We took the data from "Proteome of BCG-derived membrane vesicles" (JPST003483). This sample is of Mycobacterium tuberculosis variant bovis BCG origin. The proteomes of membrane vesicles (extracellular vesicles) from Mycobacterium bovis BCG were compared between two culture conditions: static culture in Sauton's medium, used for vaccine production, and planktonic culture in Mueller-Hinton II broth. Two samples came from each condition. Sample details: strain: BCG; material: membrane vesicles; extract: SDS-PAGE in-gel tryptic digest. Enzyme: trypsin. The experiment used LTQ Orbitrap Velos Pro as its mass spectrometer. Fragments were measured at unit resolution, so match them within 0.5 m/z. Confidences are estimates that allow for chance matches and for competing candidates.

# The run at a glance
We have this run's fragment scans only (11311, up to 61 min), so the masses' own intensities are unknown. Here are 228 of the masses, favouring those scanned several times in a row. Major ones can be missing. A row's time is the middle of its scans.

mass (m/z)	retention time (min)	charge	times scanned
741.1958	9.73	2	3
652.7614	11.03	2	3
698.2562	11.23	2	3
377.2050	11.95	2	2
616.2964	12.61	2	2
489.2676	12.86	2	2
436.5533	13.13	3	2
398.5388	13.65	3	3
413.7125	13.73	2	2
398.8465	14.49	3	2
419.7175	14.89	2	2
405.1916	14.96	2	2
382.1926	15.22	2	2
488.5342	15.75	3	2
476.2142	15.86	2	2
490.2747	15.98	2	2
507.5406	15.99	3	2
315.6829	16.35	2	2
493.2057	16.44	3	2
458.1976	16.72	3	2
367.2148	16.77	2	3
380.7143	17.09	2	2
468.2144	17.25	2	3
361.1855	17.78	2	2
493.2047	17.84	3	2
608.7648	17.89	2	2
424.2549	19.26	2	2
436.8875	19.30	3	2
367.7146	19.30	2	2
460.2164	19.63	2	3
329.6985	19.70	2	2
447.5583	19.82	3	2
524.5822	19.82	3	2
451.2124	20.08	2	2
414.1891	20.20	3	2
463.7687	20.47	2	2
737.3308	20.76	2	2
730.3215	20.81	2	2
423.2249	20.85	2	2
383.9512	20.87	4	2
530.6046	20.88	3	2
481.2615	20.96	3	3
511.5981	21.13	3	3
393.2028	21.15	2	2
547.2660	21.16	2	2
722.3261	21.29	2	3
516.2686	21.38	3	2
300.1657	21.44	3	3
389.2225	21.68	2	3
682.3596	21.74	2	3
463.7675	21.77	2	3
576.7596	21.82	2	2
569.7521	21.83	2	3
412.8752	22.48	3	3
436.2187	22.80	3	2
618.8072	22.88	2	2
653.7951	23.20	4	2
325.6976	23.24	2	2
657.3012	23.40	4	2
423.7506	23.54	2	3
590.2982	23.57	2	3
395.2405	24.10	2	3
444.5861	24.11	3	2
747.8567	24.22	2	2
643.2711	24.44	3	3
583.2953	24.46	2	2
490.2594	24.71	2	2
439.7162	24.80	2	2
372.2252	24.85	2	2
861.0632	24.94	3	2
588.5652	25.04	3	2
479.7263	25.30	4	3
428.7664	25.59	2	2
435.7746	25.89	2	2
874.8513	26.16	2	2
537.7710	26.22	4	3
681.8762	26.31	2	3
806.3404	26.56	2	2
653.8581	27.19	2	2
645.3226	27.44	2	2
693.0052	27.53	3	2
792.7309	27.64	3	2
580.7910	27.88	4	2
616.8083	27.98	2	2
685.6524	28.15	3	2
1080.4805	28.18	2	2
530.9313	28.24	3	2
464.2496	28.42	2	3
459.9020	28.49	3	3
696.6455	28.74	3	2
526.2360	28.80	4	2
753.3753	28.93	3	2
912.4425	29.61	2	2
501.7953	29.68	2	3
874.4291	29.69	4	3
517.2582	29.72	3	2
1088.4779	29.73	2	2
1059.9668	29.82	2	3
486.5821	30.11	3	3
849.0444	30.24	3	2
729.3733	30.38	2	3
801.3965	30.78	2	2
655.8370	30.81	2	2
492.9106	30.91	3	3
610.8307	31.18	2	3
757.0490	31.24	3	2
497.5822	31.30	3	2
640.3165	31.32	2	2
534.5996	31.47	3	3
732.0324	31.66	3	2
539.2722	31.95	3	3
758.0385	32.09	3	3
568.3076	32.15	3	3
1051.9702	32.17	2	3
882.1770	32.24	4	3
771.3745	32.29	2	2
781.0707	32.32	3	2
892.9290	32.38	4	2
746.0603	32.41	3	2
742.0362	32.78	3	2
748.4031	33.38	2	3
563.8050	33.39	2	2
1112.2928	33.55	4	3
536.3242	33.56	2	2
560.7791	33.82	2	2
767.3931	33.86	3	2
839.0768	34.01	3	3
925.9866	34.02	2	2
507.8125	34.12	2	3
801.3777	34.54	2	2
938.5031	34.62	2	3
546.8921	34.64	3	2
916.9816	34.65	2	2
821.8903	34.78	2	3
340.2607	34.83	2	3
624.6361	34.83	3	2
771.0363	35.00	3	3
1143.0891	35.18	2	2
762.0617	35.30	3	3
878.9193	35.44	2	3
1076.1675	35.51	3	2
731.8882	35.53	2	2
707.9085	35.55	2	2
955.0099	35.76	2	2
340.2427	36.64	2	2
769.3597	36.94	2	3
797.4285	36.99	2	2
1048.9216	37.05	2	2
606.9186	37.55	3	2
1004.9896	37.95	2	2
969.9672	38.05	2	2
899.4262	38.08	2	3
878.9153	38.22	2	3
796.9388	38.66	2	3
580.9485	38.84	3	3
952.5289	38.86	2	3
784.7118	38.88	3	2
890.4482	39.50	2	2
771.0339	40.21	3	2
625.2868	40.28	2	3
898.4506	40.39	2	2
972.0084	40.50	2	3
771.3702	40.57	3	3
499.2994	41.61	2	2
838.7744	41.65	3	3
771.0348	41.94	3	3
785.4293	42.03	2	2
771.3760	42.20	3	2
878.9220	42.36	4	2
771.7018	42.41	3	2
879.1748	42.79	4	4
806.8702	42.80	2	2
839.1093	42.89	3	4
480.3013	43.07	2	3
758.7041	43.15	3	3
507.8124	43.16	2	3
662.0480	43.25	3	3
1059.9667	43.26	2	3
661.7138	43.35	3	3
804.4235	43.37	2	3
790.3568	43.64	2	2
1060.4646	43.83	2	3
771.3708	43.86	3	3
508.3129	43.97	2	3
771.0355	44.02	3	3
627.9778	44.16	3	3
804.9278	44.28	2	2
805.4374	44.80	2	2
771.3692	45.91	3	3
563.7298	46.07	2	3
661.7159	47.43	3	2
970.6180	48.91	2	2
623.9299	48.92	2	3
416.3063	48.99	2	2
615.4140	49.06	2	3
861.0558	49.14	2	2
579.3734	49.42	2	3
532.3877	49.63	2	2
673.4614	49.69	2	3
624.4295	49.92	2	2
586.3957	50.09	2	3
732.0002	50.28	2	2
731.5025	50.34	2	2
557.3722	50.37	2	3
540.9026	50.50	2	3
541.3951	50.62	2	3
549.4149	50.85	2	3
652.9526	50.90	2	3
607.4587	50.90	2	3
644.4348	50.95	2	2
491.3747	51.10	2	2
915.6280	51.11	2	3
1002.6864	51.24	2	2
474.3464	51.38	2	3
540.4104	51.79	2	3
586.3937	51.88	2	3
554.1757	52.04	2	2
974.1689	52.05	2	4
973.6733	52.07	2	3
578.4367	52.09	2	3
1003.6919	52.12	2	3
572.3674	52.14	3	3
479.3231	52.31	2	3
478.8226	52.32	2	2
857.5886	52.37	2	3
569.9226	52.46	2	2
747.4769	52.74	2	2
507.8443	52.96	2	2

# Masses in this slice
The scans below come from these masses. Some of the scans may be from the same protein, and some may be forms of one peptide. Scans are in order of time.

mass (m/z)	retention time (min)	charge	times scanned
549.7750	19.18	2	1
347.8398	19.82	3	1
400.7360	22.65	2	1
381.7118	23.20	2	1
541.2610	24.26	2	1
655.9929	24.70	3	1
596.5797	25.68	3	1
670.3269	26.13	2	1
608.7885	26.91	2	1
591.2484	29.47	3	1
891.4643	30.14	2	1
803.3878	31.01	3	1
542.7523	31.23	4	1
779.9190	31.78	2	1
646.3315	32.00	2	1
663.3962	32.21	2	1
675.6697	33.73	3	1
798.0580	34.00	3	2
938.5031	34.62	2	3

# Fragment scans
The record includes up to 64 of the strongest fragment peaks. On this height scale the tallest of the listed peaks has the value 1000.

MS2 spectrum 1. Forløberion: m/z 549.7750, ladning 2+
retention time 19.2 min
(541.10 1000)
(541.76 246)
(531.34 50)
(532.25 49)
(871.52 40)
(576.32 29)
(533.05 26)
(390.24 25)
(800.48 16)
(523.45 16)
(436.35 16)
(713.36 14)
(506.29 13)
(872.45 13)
Candidates, best first:
- QVASHWGGTR	0.99
Source protein: Possible arylsulfatase AtsD (Aryl-sulfate sulphohydrolase) (Arylsulphatase) (atsD, I6XVW9)
Peaks accounted for: 390.24 is y4+; 506.29 is b5-NH3+; 541.10 is p-H2O++; 541.76 is p-NH3++; 576.32 is y5+; 871.52 is y8+; 872.45 is y8+ iso1

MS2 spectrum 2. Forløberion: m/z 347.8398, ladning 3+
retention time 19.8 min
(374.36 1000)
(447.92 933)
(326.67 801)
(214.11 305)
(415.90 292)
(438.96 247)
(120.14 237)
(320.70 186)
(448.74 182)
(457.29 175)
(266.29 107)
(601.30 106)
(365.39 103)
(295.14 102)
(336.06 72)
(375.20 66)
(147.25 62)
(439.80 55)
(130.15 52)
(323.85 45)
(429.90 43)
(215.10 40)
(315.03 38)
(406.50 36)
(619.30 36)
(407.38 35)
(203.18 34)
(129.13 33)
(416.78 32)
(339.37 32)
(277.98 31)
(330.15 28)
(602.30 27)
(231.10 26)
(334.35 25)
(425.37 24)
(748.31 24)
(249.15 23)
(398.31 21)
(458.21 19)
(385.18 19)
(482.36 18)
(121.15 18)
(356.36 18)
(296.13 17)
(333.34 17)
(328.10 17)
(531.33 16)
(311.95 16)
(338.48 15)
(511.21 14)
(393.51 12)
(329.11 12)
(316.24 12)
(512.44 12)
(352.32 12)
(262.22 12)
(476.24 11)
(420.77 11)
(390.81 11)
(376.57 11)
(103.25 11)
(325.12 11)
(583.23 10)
Candidates, best first:
- FM[+15.9949]TDRLDK	0.99
Source protein: Possible arylsulfatase AtsD (Aryl-sulfate sulphohydrolase) (Arylsulphatase) (atsD, I6XVW9)
Peaks accounted for: 120.14 is Imm-F; 129.13 is y1-H2O+; 130.15 is y1-NH3+; 147.25 is y1+; 266.29 is y4++; 295.14 is b2+; 323.85 is y5++; 334.35 is b5++; 365.39 is y6-H2O++; 374.36 is y6++; 447.92 is y7++

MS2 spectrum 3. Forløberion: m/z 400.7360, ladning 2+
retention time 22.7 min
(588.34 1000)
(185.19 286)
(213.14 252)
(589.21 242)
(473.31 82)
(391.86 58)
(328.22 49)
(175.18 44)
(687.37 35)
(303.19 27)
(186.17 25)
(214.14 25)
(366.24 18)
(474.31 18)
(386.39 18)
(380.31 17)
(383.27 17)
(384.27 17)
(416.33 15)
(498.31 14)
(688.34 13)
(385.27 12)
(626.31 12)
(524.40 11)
Candidates, best first:
- LVDGLQR	0.99
Source protein: Possible arylsulfatase AtsD (Aryl-sulfate sulphohydrolase) (Arylsulphatase) (atsD, I6XVW9)
Peaks accounted for: 175.18 is y1+; 185.19 is a2+; 213.14 is b2+; 303.19 is y2+; 328.22 is b3+; 391.86 is p-H2O++; 416.33 is y3+; 473.31 is y4+; 474.31 is y4+ iso1; 498.31 is b5+; 588.34 is y5+; 589.21 is y5+ iso1; 687.37 is y6+; 688.34 is y6+ iso1

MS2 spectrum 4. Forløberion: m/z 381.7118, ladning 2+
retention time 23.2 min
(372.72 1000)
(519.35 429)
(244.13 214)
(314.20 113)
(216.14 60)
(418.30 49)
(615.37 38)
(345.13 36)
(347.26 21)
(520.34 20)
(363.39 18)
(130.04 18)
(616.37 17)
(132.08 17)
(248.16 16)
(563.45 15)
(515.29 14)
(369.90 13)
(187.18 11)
Candidates, best first:
- GWTAVTK	0.99
Source protein: Possible arylsulfatase AtsD (Aryl-sulfate sulphohydrolase) (Arylsulphatase) (atsD, I6XVW9)
Peaks accounted for: 216.14 is a2+; 244.13 is b2+; 248.16 is y2+; 345.13 is b3+; 347.26 is y3+; 372.72 is p-H2O++; 418.30 is y4+; 515.29 is b5+; 519.35 is y5+; 520.34 is y5+ iso1

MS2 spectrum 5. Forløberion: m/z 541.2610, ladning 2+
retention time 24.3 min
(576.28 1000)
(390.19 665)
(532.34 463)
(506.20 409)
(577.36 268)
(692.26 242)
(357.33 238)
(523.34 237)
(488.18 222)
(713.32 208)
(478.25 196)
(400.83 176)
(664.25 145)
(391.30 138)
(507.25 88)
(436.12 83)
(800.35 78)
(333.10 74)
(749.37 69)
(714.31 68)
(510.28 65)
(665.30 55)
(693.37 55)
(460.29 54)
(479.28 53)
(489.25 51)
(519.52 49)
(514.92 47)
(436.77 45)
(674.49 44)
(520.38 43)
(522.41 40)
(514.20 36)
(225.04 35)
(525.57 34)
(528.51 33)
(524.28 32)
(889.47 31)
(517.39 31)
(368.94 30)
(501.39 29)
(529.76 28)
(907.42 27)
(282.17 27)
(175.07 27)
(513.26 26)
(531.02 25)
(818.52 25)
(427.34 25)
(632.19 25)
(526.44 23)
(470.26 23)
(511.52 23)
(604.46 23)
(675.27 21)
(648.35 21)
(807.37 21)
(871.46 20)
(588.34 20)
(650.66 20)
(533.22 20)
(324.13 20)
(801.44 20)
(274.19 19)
Relative to scan 1, the neutral mass is about 17.03 Da lighter. The peaks in common include scan 1's y4+, y5+ and y8+.
Candidates, best first:
- [-17.0265]-QVASHWGGTR	0.99
Source protein: Possible arylsulfatase AtsD (Aryl-sulfate sulphohydrolase) (Arylsulphatase) (atsD, I6XVW9)
Peaks accounted for: 175.07 is y1+; 282.17 is b3+; 333.10 is y3+; 357.33 is y6++; 390.19 is y4+; 391.30 is y4+ iso1; 400.83 is y7++; 436.12 is y8++; 478.25 is a5+; 488.18 is b5-H2O+; 506.20 is b5+; 507.25 is b5+ iso1; 532.34 is p-H2O++; 576.28 is y5+; 577.36 is y5+ iso1; 664.25 is a6+; 692.26 is b6+; 693.37 is b6+ iso1; 713.32 is y6+; 714.31 is y6+ iso1; 749.37 is b7+; 800.35 is y7+; 801.44 is y7+ iso1; 871.46 is y8+; 907.42 is b9+

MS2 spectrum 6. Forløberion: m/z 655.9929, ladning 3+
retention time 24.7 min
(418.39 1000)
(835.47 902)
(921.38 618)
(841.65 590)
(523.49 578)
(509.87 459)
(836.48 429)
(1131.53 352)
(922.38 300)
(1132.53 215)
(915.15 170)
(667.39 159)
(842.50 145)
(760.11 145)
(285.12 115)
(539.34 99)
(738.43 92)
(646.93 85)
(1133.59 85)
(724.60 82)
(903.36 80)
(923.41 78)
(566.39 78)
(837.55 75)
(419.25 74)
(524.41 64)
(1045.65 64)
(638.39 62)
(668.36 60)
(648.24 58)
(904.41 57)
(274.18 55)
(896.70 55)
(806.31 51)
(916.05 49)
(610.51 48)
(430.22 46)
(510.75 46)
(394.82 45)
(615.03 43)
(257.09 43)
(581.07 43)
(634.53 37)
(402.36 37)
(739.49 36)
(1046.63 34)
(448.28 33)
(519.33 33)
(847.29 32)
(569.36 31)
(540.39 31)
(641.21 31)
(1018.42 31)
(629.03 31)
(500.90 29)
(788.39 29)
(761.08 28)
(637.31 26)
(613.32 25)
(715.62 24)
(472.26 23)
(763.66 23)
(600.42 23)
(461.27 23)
Candidates, best first:
- HFYAESADPLPAGAHQVR	0.99
Source protein: Possible arylsulfatase AtsD (Aryl-sulfate sulphohydrolase) (Arylsulphatase) (atsD, I6XVW9)
Peaks accounted for: 274.18 is y2+; 285.12 is b2+; 402.36 is y3+; 418.39 is y8++; 430.22 is b3-H2O+; 448.28 is b3+; 509.87 is b9++; 519.33 is b4+; 523.49 is y10++; 539.34 is y4+; 540.39 is y4+ iso1; 566.39 is b10++; 581.07 is y11++; 648.24 is b5+; 667.39 is y6+; 668.36 is y6+ iso1; 724.60 is y14++; 738.43 is y7+; 739.49 is y7+ iso1; 760.11 is y15++; 788.39 is b7-H2O+; 806.31 is b7+; 835.47 is y8+; 836.48 is y8+ iso1; 841.65 is y16++; 903.36 is b8-H2O+; 904.41 is b8-H2O+ iso1; 915.15 is y17++; 921.38 is b8+; 922.38 is b8+ iso1; 1018.42 is b9+; 1045.65 is y10+; 1046.63 is y10+ iso1; 1131.53 is b10+; 1132.53 is b10+ iso1

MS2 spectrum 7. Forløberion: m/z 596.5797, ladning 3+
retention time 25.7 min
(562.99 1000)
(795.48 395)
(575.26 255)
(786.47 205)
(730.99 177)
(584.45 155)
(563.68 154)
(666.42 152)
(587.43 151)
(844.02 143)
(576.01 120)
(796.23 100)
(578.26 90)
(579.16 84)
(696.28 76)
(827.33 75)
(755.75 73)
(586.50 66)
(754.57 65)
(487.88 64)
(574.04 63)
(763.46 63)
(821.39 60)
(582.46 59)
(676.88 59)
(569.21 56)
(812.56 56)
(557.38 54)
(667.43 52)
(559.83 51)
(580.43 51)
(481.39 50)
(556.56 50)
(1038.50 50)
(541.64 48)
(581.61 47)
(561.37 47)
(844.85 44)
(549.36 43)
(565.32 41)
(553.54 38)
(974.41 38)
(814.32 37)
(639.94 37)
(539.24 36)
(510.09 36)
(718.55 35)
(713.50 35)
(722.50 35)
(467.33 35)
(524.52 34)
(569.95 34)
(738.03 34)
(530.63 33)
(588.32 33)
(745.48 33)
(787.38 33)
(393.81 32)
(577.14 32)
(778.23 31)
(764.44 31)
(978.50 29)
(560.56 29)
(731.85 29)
Candidates, best first:
- TPEEGYHFMADM[+15.9949]TDK	0.98
Source protein: Possible arylsulfatase AtsD (Aryl-sulfate sulphohydrolase) (Arylsulphatase) (atsD, I6XVW9)
Peaks accounted for: 562.99 is y14+++; 666.42 is y11++; 696.28 is y6+; 730.99 is y12++; 786.47 is y13-H2O++; 795.48 is y13++; 814.32 is b7+; 827.33 is y7+; 844.02 is y14++; 974.41 is y8+

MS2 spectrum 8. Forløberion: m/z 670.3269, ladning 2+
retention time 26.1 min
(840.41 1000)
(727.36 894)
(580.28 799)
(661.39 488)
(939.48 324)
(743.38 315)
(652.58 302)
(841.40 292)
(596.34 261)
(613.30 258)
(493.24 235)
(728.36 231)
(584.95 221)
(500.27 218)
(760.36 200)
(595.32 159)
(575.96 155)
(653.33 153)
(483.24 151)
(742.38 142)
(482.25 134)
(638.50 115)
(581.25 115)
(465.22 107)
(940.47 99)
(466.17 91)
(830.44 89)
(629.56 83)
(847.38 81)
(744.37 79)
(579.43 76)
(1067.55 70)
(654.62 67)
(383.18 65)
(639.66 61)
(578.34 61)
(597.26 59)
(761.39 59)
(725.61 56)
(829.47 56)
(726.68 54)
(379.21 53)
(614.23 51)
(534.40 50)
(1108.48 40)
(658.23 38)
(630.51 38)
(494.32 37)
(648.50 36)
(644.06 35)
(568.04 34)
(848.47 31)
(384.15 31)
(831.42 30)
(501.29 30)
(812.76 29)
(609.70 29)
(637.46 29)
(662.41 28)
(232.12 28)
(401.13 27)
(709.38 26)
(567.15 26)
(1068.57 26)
Candidates, best first:
- GNTQVLFSNM[+15.9949]GR	0.99
Source protein: Possible arylsulfatase AtsD (Aryl-sulfate sulphohydrolase) (Arylsulphatase) (atsD, I6XVW9)
Peaks accounted for: 232.12 is y2+; 379.21 is y3+; 383.18 is b4-H2O+; 401.13 is b4+; 482.25 is b5-H2O+; 483.24 is b5-NH3+; 493.24 is y4+; 494.32 is y4+ iso1; 500.27 is b5+; 501.29 is b5+ iso1; 534.40 is y9++; 575.96 is y10-H2O++; 580.28 is y5+; 581.25 is y5+ iso1; 584.95 is y10++; 595.32 is b6-H2O+; 596.34 is b6-NH3+; 597.26 is b6-NH3+ iso1; 613.30 is b6+; 614.23 is b6+ iso1; 661.39 is p-H2O++; 709.38 is y6-H2O+; 727.36 is y6+; 728.36 is y6+ iso1; 742.38 is b7-H2O+; 743.38 is b7-NH3+; 744.37 is b7-NH3+ iso1; 760.36 is b7+; 761.39 is b7+ iso1; 829.47 is b8-H2O+; 830.44 is b8-NH3+; 831.42 is b8-NH3+ iso1; 840.41 is y7+; 841.40 is y7+ iso1; 847.38 is b8+; 848.47 is b8+ iso1; 939.48 is y8+; 940.47 is y8+ iso1; 1067.55 is y9+; 1068.57 is y9+ iso1; 1108.48 is b10+

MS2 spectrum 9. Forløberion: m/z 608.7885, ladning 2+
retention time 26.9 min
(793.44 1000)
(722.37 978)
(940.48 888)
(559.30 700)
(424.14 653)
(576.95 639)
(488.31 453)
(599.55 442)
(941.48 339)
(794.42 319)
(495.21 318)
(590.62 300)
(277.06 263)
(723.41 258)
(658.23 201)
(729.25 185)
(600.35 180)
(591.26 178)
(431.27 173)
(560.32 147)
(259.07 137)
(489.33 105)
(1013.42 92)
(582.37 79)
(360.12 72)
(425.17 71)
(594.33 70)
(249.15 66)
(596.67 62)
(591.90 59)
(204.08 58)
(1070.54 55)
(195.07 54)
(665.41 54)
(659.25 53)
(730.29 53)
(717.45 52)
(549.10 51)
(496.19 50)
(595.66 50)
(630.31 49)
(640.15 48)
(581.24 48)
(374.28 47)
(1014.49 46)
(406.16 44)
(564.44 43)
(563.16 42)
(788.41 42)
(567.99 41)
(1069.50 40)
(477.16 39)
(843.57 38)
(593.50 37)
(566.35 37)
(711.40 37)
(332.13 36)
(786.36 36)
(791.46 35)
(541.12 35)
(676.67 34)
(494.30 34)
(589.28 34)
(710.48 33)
Candidates, best first:
- M[+15.9949]EFAYAGGGLGK	0.99
Source protein: Possible arylsulfatase AtsD (Aryl-sulfate sulphohydrolase) (Arylsulphatase) (atsD, I6XVW9)
Peaks accounted for: 204.08 is y2+; 249.15 is a2+; 259.07 is b2-H2O+; 277.06 is b2+; 374.28 is y4+; 406.16 is b3-H2O+; 424.14 is b3+; 425.17 is b3+ iso1; 431.27 is y5+; 477.16 is b4-H2O+; 488.31 is y6+; 489.33 is y6+ iso1; 495.21 is b4+; 496.19 is b4+ iso1; 559.30 is y7+; 560.32 is y7+ iso1; 599.55 is p-H2O++; 630.31 is a5+; 640.15 is b5-H2O+; 658.23 is b5+; 659.25 is b5+ iso1; 722.37 is y8+; 723.41 is y8+ iso1; 729.25 is b6+; 730.29 is b6+ iso1; 786.36 is b7+; 793.44 is y9+; 794.42 is y9+ iso1; 940.48 is y10+; 941.48 is y10+ iso1; 1013.42 is b10+; 1014.49 is b10+ iso1; 1069.50 is y11+; 1070.54 is b11+

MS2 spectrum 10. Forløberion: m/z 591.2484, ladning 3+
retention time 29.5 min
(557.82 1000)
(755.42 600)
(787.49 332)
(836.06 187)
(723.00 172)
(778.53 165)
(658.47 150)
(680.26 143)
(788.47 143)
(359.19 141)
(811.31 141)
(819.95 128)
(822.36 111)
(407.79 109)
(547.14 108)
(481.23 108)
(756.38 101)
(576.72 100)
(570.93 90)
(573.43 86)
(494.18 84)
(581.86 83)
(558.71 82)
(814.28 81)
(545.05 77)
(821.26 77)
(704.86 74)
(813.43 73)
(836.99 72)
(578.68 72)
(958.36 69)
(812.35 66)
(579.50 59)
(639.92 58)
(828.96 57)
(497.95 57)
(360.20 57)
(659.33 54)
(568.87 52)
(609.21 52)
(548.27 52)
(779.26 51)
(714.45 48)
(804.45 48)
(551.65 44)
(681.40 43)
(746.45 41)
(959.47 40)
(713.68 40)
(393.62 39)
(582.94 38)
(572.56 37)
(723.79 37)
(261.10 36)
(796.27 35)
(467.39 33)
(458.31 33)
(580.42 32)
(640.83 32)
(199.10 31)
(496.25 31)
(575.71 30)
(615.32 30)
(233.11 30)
Compared with scan 7, the neutral mass is about 15.99 Da lighter. Shared peaks include scan 7's b7+. Moved by the same mass, divided by the ion's charge: scan 7's y6+ to 680.26, y7+ to 811.31, y8+ to 958.36, y11++ to 658.47, y12++ to 723.00.
Candidates, best first:
- TPEEGYHFMADMTDK	0.99
Source protein: Possible arylsulfatase AtsD (Aryl-sulfate sulphohydrolase) (Arylsulphatase) (atsD, I6XVW9)
Peaks accounted for: 199.10 is b2+; 407.79 is b7++; 481.23 is b8++; 494.18 is y4+; 496.25 is b5-H2O+; 547.14 is b9++; 557.82 is y14+++; 573.43 is b10-H2O++; 609.21 is y5+; 639.92 is b11++; 658.47 is y11++; 680.26 is y6+; 681.40 is y6+ iso1; 723.00 is y12++; 755.42 is b13++; 787.49 is y13++; 811.31 is y7+; 812.35 is y7+ iso1; 813.43 is b14++; 814.28 is b7+; 836.06 is y14++; 958.36 is y8+; 959.47 is y8+ iso1

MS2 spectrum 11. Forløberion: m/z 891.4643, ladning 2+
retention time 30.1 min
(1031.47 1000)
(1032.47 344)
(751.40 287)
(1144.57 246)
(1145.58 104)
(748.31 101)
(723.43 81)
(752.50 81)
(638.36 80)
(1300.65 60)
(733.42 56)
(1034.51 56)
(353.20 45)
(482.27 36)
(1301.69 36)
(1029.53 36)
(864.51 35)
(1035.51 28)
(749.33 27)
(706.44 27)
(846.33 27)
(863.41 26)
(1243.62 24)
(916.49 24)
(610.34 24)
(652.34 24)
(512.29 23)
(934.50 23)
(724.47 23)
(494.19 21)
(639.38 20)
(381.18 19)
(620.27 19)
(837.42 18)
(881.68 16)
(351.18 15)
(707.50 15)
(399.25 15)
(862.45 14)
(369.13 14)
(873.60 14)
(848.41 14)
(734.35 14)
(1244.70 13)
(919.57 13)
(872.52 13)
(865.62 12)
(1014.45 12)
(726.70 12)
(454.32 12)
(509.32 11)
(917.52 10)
Candidates, best first:
- [-17.0265]-QKELGVIPADC[+57.0215]QLTAR	0.99
Source protein: Possible arylsulfatase AtsD (Aryl-sulfate sulphohydrolase) (Arylsulphatase) (atsD, I6XVW9)
Peaks accounted for: 351.18 is b3-H2O+; 482.27 is b4+; 610.34 is a6+; 638.36 is b6+; 639.38 is b6+ iso1; 723.43 is a7+; 733.42 is b7-H2O+; 748.31 is y6+; 749.33 is y6+ iso1; 751.40 is b7+; 752.50 is b7+ iso1; 846.33 is y7-NH3+; 863.41 is y7+; 916.49 is y8-H2O+; 917.52 is y8-H2O+ iso1; 934.50 is y8+; 1031.47 is y9+; 1032.47 is y9+ iso1; 1034.51 is b10+; 1035.51 is b10+ iso1; 1144.57 is y10+; 1145.58 is y10+ iso1; 1243.62 is y11+; 1244.70 is y11+ iso1; 1300.65 is y12+; 1301.69 is y12+ iso1

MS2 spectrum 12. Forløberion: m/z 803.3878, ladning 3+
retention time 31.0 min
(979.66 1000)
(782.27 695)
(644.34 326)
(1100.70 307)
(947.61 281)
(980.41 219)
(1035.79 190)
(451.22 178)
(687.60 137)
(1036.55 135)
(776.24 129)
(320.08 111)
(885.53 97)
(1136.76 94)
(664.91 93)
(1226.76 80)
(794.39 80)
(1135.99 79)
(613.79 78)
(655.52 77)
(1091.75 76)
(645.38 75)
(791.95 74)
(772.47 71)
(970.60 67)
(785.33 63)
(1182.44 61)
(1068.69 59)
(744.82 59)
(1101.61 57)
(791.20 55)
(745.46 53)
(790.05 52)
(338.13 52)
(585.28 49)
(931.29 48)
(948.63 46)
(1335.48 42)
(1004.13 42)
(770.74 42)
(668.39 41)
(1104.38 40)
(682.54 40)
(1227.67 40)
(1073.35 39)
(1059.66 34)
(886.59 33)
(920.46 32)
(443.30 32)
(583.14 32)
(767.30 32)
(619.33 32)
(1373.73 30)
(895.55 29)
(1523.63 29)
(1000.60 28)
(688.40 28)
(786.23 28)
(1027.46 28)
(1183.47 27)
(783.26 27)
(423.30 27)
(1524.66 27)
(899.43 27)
Candidates, best first:
- HAEIPAWDDM[+15.9949]PEDLKPVLC[+57.0215]R	0.99
Source protein: Possible arylsulfatase AtsD (Aryl-sulfate sulphohydrolase) (Arylsulphatase) (atsD, I6XVW9)
Peaks accounted for: 320.08 is b3-H2O+; 338.13 is b3+; 443.30 is y7++; 451.22 is b4+; 613.79 is y10++; 619.33 is b6+; 644.34 is y5+; 645.38 is y5+ iso1; 687.60 is y11++; 744.82 is y12++; 772.47 is y6+; 885.53 is y7+; 886.59 is y7+ iso1; 895.55 is y14++; 920.46 is b8+; 979.66 is y16++; 1000.60 is y8+; 1035.79 is y17++; 1100.70 is y18++; 1135.99 is y19++; 1182.44 is b10+; 1183.47 is b10+ iso1; 1226.76 is y10+; 1227.67 is y10+ iso1; 1373.73 is y11+; 1523.63 is b13+; 1524.66 is b13+ iso1

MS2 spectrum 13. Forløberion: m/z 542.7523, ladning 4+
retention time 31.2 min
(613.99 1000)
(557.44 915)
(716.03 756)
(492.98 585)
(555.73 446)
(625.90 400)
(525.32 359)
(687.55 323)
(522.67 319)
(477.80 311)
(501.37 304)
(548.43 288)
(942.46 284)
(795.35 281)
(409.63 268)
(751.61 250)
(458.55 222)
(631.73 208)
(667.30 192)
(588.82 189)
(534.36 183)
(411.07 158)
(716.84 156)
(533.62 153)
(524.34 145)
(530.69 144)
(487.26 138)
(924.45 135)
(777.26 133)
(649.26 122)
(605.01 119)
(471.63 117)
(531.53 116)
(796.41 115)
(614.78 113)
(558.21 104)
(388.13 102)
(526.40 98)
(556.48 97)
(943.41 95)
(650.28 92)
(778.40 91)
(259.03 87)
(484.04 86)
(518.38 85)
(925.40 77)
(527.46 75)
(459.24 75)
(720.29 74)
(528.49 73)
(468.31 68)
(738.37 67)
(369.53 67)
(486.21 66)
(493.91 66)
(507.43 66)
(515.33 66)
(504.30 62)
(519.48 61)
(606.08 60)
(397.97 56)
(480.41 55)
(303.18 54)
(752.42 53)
Candidates, best first:
- QM[+15.9949]EVYAGFLEYTDHHVGR	0.99
Source protein: Possible arylsulfatase AtsD (Aryl-sulfate sulphohydrolase) (Arylsulphatase) (atsD, I6XVW9)
Peaks accounted for: 259.03 is b2-NH3+; 303.18 is y5++; 388.13 is b3-NH3+; 468.31 is y4+; 477.80 is y12+++; 486.21 is b4-H2O+; 487.26 is b4-NH3+; 492.98 is y8++; 501.37 is y13+++; 504.30 is b4+; 555.73 is y14+++; 557.44 is y9++; 588.82 is y15+++; 613.99 is y10++; 649.26 is b5-H2O+; 667.30 is b5+; 687.55 is y11++; 716.03 is y12++; 738.37 is b6+; 751.61 is y13++; 777.26 is b7-H2O+; 795.35 is b7+; 796.41 is b7+ iso1; 924.45 is b8-H2O+; 942.46 is b8+; 943.41 is b8+ iso1

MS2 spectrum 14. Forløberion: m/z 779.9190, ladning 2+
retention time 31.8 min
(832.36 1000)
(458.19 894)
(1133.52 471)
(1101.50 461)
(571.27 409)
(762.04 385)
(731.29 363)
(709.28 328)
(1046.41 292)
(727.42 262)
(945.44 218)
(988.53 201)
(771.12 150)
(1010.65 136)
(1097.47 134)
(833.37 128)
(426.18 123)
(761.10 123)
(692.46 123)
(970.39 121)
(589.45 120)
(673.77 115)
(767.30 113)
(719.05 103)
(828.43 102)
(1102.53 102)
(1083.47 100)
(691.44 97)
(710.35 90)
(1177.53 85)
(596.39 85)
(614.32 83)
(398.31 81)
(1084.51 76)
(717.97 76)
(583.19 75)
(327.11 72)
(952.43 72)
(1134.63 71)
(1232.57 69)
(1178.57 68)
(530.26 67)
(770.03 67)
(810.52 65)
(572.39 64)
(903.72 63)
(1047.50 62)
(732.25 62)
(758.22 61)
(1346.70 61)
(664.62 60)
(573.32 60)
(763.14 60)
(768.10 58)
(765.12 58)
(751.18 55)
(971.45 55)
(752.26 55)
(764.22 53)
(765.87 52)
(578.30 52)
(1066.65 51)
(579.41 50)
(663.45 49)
Candidates, best first:
- VINVSTITC[+57.0215]LPADR	0.99
Source protein: Mycosin-3 (mycP3, O53695)
Peaks accounted for: 327.11 is b3+; 398.31 is a4+; 426.18 is b4+; 458.19 is y4+; 571.27 is y5+; 572.39 is y5+ iso1; 596.39 is b6-H2O+; 614.32 is b6+; 673.77 is y12++; 709.28 is b7-H2O+; 727.42 is b7+; 731.29 is y6+; 732.25 is y6+ iso1; 771.12 is p-H2O++; 810.52 is b8-H2O+; 828.43 is b8+; 832.36 is y7+; 833.37 is y7+ iso1; 945.44 is y8+; 970.39 is b9-H2O+; 988.53 is b9+; 1046.41 is y9+; 1047.50 is y9+ iso1; 1083.47 is b10-H2O+; 1101.50 is b10+; 1102.53 is b10+ iso1; 1133.52 is y10+; 1134.63 is y10+ iso1; 1232.57 is y11+; 1346.70 is y12+

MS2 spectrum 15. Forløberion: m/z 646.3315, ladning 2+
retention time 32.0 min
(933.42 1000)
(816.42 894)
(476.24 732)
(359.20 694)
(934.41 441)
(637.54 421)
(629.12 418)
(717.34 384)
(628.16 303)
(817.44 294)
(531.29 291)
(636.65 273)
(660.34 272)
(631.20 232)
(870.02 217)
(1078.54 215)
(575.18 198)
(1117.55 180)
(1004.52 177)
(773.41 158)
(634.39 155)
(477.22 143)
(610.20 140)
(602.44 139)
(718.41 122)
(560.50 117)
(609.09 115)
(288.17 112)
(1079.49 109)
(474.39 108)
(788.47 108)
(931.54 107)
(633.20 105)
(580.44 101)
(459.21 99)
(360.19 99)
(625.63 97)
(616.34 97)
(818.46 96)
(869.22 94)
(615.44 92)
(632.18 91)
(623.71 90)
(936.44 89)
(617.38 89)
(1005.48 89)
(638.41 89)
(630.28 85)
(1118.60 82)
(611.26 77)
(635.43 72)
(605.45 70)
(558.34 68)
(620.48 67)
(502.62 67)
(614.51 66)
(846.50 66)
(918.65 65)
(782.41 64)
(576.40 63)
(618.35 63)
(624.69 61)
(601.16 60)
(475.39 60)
Candidates, best first:
- GRFDVGWDALR	0.99
Source protein: Possible arylsulfatase AtsD (Aryl-sulfate sulphohydrolase) (Arylsulphatase) (atsD, I6XVW9)
Peaks accounted for: 288.17 is y2+; 359.20 is y3+; 360.19 is y3+ iso1; 459.21 is b4-NH3+; 474.39 is y4+; 476.24 is b4+; 477.22 is b4+ iso1; 558.34 is b5-NH3+; 575.18 is b5+; 637.54 is p-H2O++; 660.34 is y5+; 717.34 is y6+; 718.41 is y6+ iso1; 816.42 is y7+; 817.44 is y7+ iso1; 931.54 is y8+; 933.42 is b8+; 934.41 is b8+ iso1; 1004.52 is b9+; 1005.48 is b9+ iso1; 1078.54 is y9+; 1079.49 is y9+ iso1; 1117.55 is b10+; 1118.60 is b10+ iso1

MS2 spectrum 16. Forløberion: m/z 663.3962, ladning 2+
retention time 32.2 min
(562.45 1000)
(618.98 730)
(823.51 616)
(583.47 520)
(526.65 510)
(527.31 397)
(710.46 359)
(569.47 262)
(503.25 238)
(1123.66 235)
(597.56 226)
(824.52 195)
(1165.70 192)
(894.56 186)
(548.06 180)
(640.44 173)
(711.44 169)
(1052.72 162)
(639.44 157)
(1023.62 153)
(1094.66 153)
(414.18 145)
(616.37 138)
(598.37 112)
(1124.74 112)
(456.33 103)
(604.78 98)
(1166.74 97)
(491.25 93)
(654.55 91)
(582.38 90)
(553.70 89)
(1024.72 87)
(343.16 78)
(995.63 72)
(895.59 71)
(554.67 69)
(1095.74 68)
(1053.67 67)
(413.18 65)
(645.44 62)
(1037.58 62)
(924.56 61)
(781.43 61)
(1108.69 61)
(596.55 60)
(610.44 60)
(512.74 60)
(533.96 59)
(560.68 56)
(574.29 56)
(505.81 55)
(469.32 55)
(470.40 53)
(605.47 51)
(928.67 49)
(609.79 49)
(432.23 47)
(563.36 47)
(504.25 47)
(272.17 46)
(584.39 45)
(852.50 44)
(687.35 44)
Candidates, best first:
- IKGVQLAIAEAAAA	0.99
Source protein: Possible arylsulfatase AtsD (Aryl-sulfate sulphohydrolase) (Arylsulphatase) (atsD, I6XVW9)
Peaks accounted for: 414.18 is y5-H2O+; 432.23 is y5+; 503.25 is y6+; 504.25 is y6+ iso1; 548.06 is b11++; 583.47 is b12++; 616.37 is y7+; 618.98 is b13++; 639.44 is b6+; 654.55 is p-H2O++; 687.35 is y8+; 710.46 is b7+; 711.44 is b7+ iso1; 823.51 is b8+; 824.52 is b8+ iso1; 894.56 is b9+; 895.59 is b9+ iso1; 995.63 is a10+; 1023.62 is b10+; 1024.72 is b10+ iso1; 1094.66 is b11+; 1095.74 is b11+ iso1; 1165.70 is b12+; 1166.74 is b12+ iso1

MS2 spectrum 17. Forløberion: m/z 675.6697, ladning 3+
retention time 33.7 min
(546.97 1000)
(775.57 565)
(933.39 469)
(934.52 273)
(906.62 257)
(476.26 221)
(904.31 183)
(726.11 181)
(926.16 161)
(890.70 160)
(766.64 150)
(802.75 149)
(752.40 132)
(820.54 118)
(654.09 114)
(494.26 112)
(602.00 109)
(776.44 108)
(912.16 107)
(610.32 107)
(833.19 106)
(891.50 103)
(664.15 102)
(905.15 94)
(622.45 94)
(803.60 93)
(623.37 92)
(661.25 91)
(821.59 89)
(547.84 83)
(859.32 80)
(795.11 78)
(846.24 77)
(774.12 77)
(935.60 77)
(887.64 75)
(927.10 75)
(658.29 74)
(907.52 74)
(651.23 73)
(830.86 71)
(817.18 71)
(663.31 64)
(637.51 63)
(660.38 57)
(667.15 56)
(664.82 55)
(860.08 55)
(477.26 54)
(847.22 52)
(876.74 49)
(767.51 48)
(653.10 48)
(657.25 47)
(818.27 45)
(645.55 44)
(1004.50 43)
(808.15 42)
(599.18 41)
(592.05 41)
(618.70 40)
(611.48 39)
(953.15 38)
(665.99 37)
Against scan 15, this peptide measures about 733.34 Da heavier. Shared peaks include that scan's b4+, b8+ and b9+.
Candidates, best first:
- GRFDVGWDALREETFAR	0.99
Source protein: Possible arylsulfatase AtsD (Aryl-sulfate sulphohydrolase) (Arylsulphatase) (atsD, I6XVW9)
Peaks accounted for: 476.26 is b4+; 494.26 is y4+; 546.97 is y9++; 637.51 is b11++; 726.11 is y12++; 752.40 is y6+; 766.64 is b13++ or y13-H2O++; 775.57 is y13++; 833.19 is y14++; 890.70 is b15++; 906.62 is y15++; 926.16 is b16++; 933.39 is b8+; 934.52 is b8+ iso1; 1004.50 is b9+

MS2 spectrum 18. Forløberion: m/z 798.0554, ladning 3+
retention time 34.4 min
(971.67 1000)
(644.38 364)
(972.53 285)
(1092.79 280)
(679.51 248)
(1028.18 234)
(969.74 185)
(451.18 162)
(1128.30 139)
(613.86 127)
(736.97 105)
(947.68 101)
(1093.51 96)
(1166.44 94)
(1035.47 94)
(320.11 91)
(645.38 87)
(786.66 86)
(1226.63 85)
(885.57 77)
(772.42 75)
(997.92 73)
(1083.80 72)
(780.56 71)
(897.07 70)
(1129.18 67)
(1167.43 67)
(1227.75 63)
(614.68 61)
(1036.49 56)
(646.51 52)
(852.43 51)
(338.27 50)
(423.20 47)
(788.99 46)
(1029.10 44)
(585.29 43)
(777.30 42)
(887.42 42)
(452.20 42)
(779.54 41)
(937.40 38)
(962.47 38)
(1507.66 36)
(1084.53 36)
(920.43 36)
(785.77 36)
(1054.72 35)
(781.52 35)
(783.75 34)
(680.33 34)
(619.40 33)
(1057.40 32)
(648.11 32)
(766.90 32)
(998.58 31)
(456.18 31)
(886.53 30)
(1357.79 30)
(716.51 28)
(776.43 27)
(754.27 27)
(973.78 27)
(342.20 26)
Against scan 12, the neutral mass is about 16.00 Da lighter. Shared peaks include scan 12's b4+, b6+, b8+, y5+, y6+, y7+, y10+ and y10++. Shifted by that mass, divided by the ion's charge: that scan's b10+ to 1166.44, b13+ to 1507.66, y11+ to 1357.79, y11++ to 679.51, y12++ to 736.97.
Candidates, best first:
- HAEIPAWDDMPEDLKPVLC[+57.0215]R	0.99
Source protein: Possible arylsulfatase AtsD (Aryl-sulfate sulphohydrolase) (Arylsulphatase) (atsD, I6XVW9)
Peaks accounted for: 320.11 is b3-H2O+; 338.27 is b3+; 423.20 is a4+; 451.18 is b4+; 452.20 is b4+ iso1; 613.86 is y10++; 619.40 is b6+; 644.38 is y5+; 645.38 is y5+ iso1; 679.51 is y11++; 736.97 is y12++; 754.27 is b13++; 772.42 is y6+; 885.57 is y7+; 886.53 is y7+ iso1; 887.42 is y14++; 920.43 is b8+; 962.47 is y16-H2O++; 971.67 is y16++; 1028.18 is y17++; 1035.47 is b9+; 1036.49 is b9+ iso1; 1092.79 is y18++; 1128.30 is y19++; 1166.44 is b10+; 1167.43 is b10+ iso1; 1226.63 is y10+; 1227.75 is y10+ iso1; 1357.79 is y11+; 1507.66 is b13+

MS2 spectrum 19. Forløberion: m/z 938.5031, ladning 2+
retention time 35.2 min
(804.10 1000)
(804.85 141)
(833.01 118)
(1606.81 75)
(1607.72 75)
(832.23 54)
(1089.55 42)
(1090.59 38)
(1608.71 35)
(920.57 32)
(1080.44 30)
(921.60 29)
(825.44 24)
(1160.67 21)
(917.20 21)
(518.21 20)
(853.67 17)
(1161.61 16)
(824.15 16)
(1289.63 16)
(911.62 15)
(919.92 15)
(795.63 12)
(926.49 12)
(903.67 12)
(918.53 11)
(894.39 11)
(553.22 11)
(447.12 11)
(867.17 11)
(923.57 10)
Candidates, best first: unidentified

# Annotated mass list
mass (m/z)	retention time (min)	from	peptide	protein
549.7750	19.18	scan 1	QVASHWGGTR	atsD
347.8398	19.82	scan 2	FM[+15.9949]TDRLDK	atsD
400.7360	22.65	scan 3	LVDGLQR	atsD
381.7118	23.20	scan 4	GWTAVTK	atsD
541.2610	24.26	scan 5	[-17.0265]-QVASHWGGTR	atsD
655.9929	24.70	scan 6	HFYAESADPLPAGAHQVR	atsD
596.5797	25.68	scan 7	TPEEGYHFMADM[+15.9949]TDK	atsD
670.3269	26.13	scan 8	GNTQVLFSNM[+15.9949]GR	atsD
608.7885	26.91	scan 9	M[+15.9949]EFAYAGGGLGK	atsD
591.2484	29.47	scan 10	TPEEGYHFMADMTDK	atsD
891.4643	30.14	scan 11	[-17.0265]-QKELGVIPADC[+57.0215]QLTAR	atsD
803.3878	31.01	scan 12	HAEIPAWDDM[+15.9949]PEDLKPVLC[+57.0215]R	atsD
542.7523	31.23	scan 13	QM[+15.9949]EVYAGFLEYTDHHVGR	atsD
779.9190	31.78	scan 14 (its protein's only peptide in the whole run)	VINVSTITC[+57.0215]LPADR	mycP3 (rests on one peptide)
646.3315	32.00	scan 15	GRFDVGWDALR	atsD
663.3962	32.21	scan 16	IKGVQLAIAEAAAA	atsD
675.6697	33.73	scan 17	GRFDVGWDALREETFAR	atsD
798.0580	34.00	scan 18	HAEIPAWDDMPEDLKPVLC[+57.0215]R	atsD
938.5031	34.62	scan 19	unassigned	-

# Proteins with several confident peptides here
- Scans 1, 2, 3, 4, 5, 6, 7, 8, 9, 10, 11, 12, 13, 15, 16, 17 and 18: 14 peptides of Possible arylsulfatase AtsD (Aryl-sulfate sulphohydrolase) (Arylsulphatase) (atsD, I6XVW9). These scans cover residues 202-216, 258-335, 380-387, 414-423, 509-515, 598-609, 670-699 and 756-769 of its 787 residues.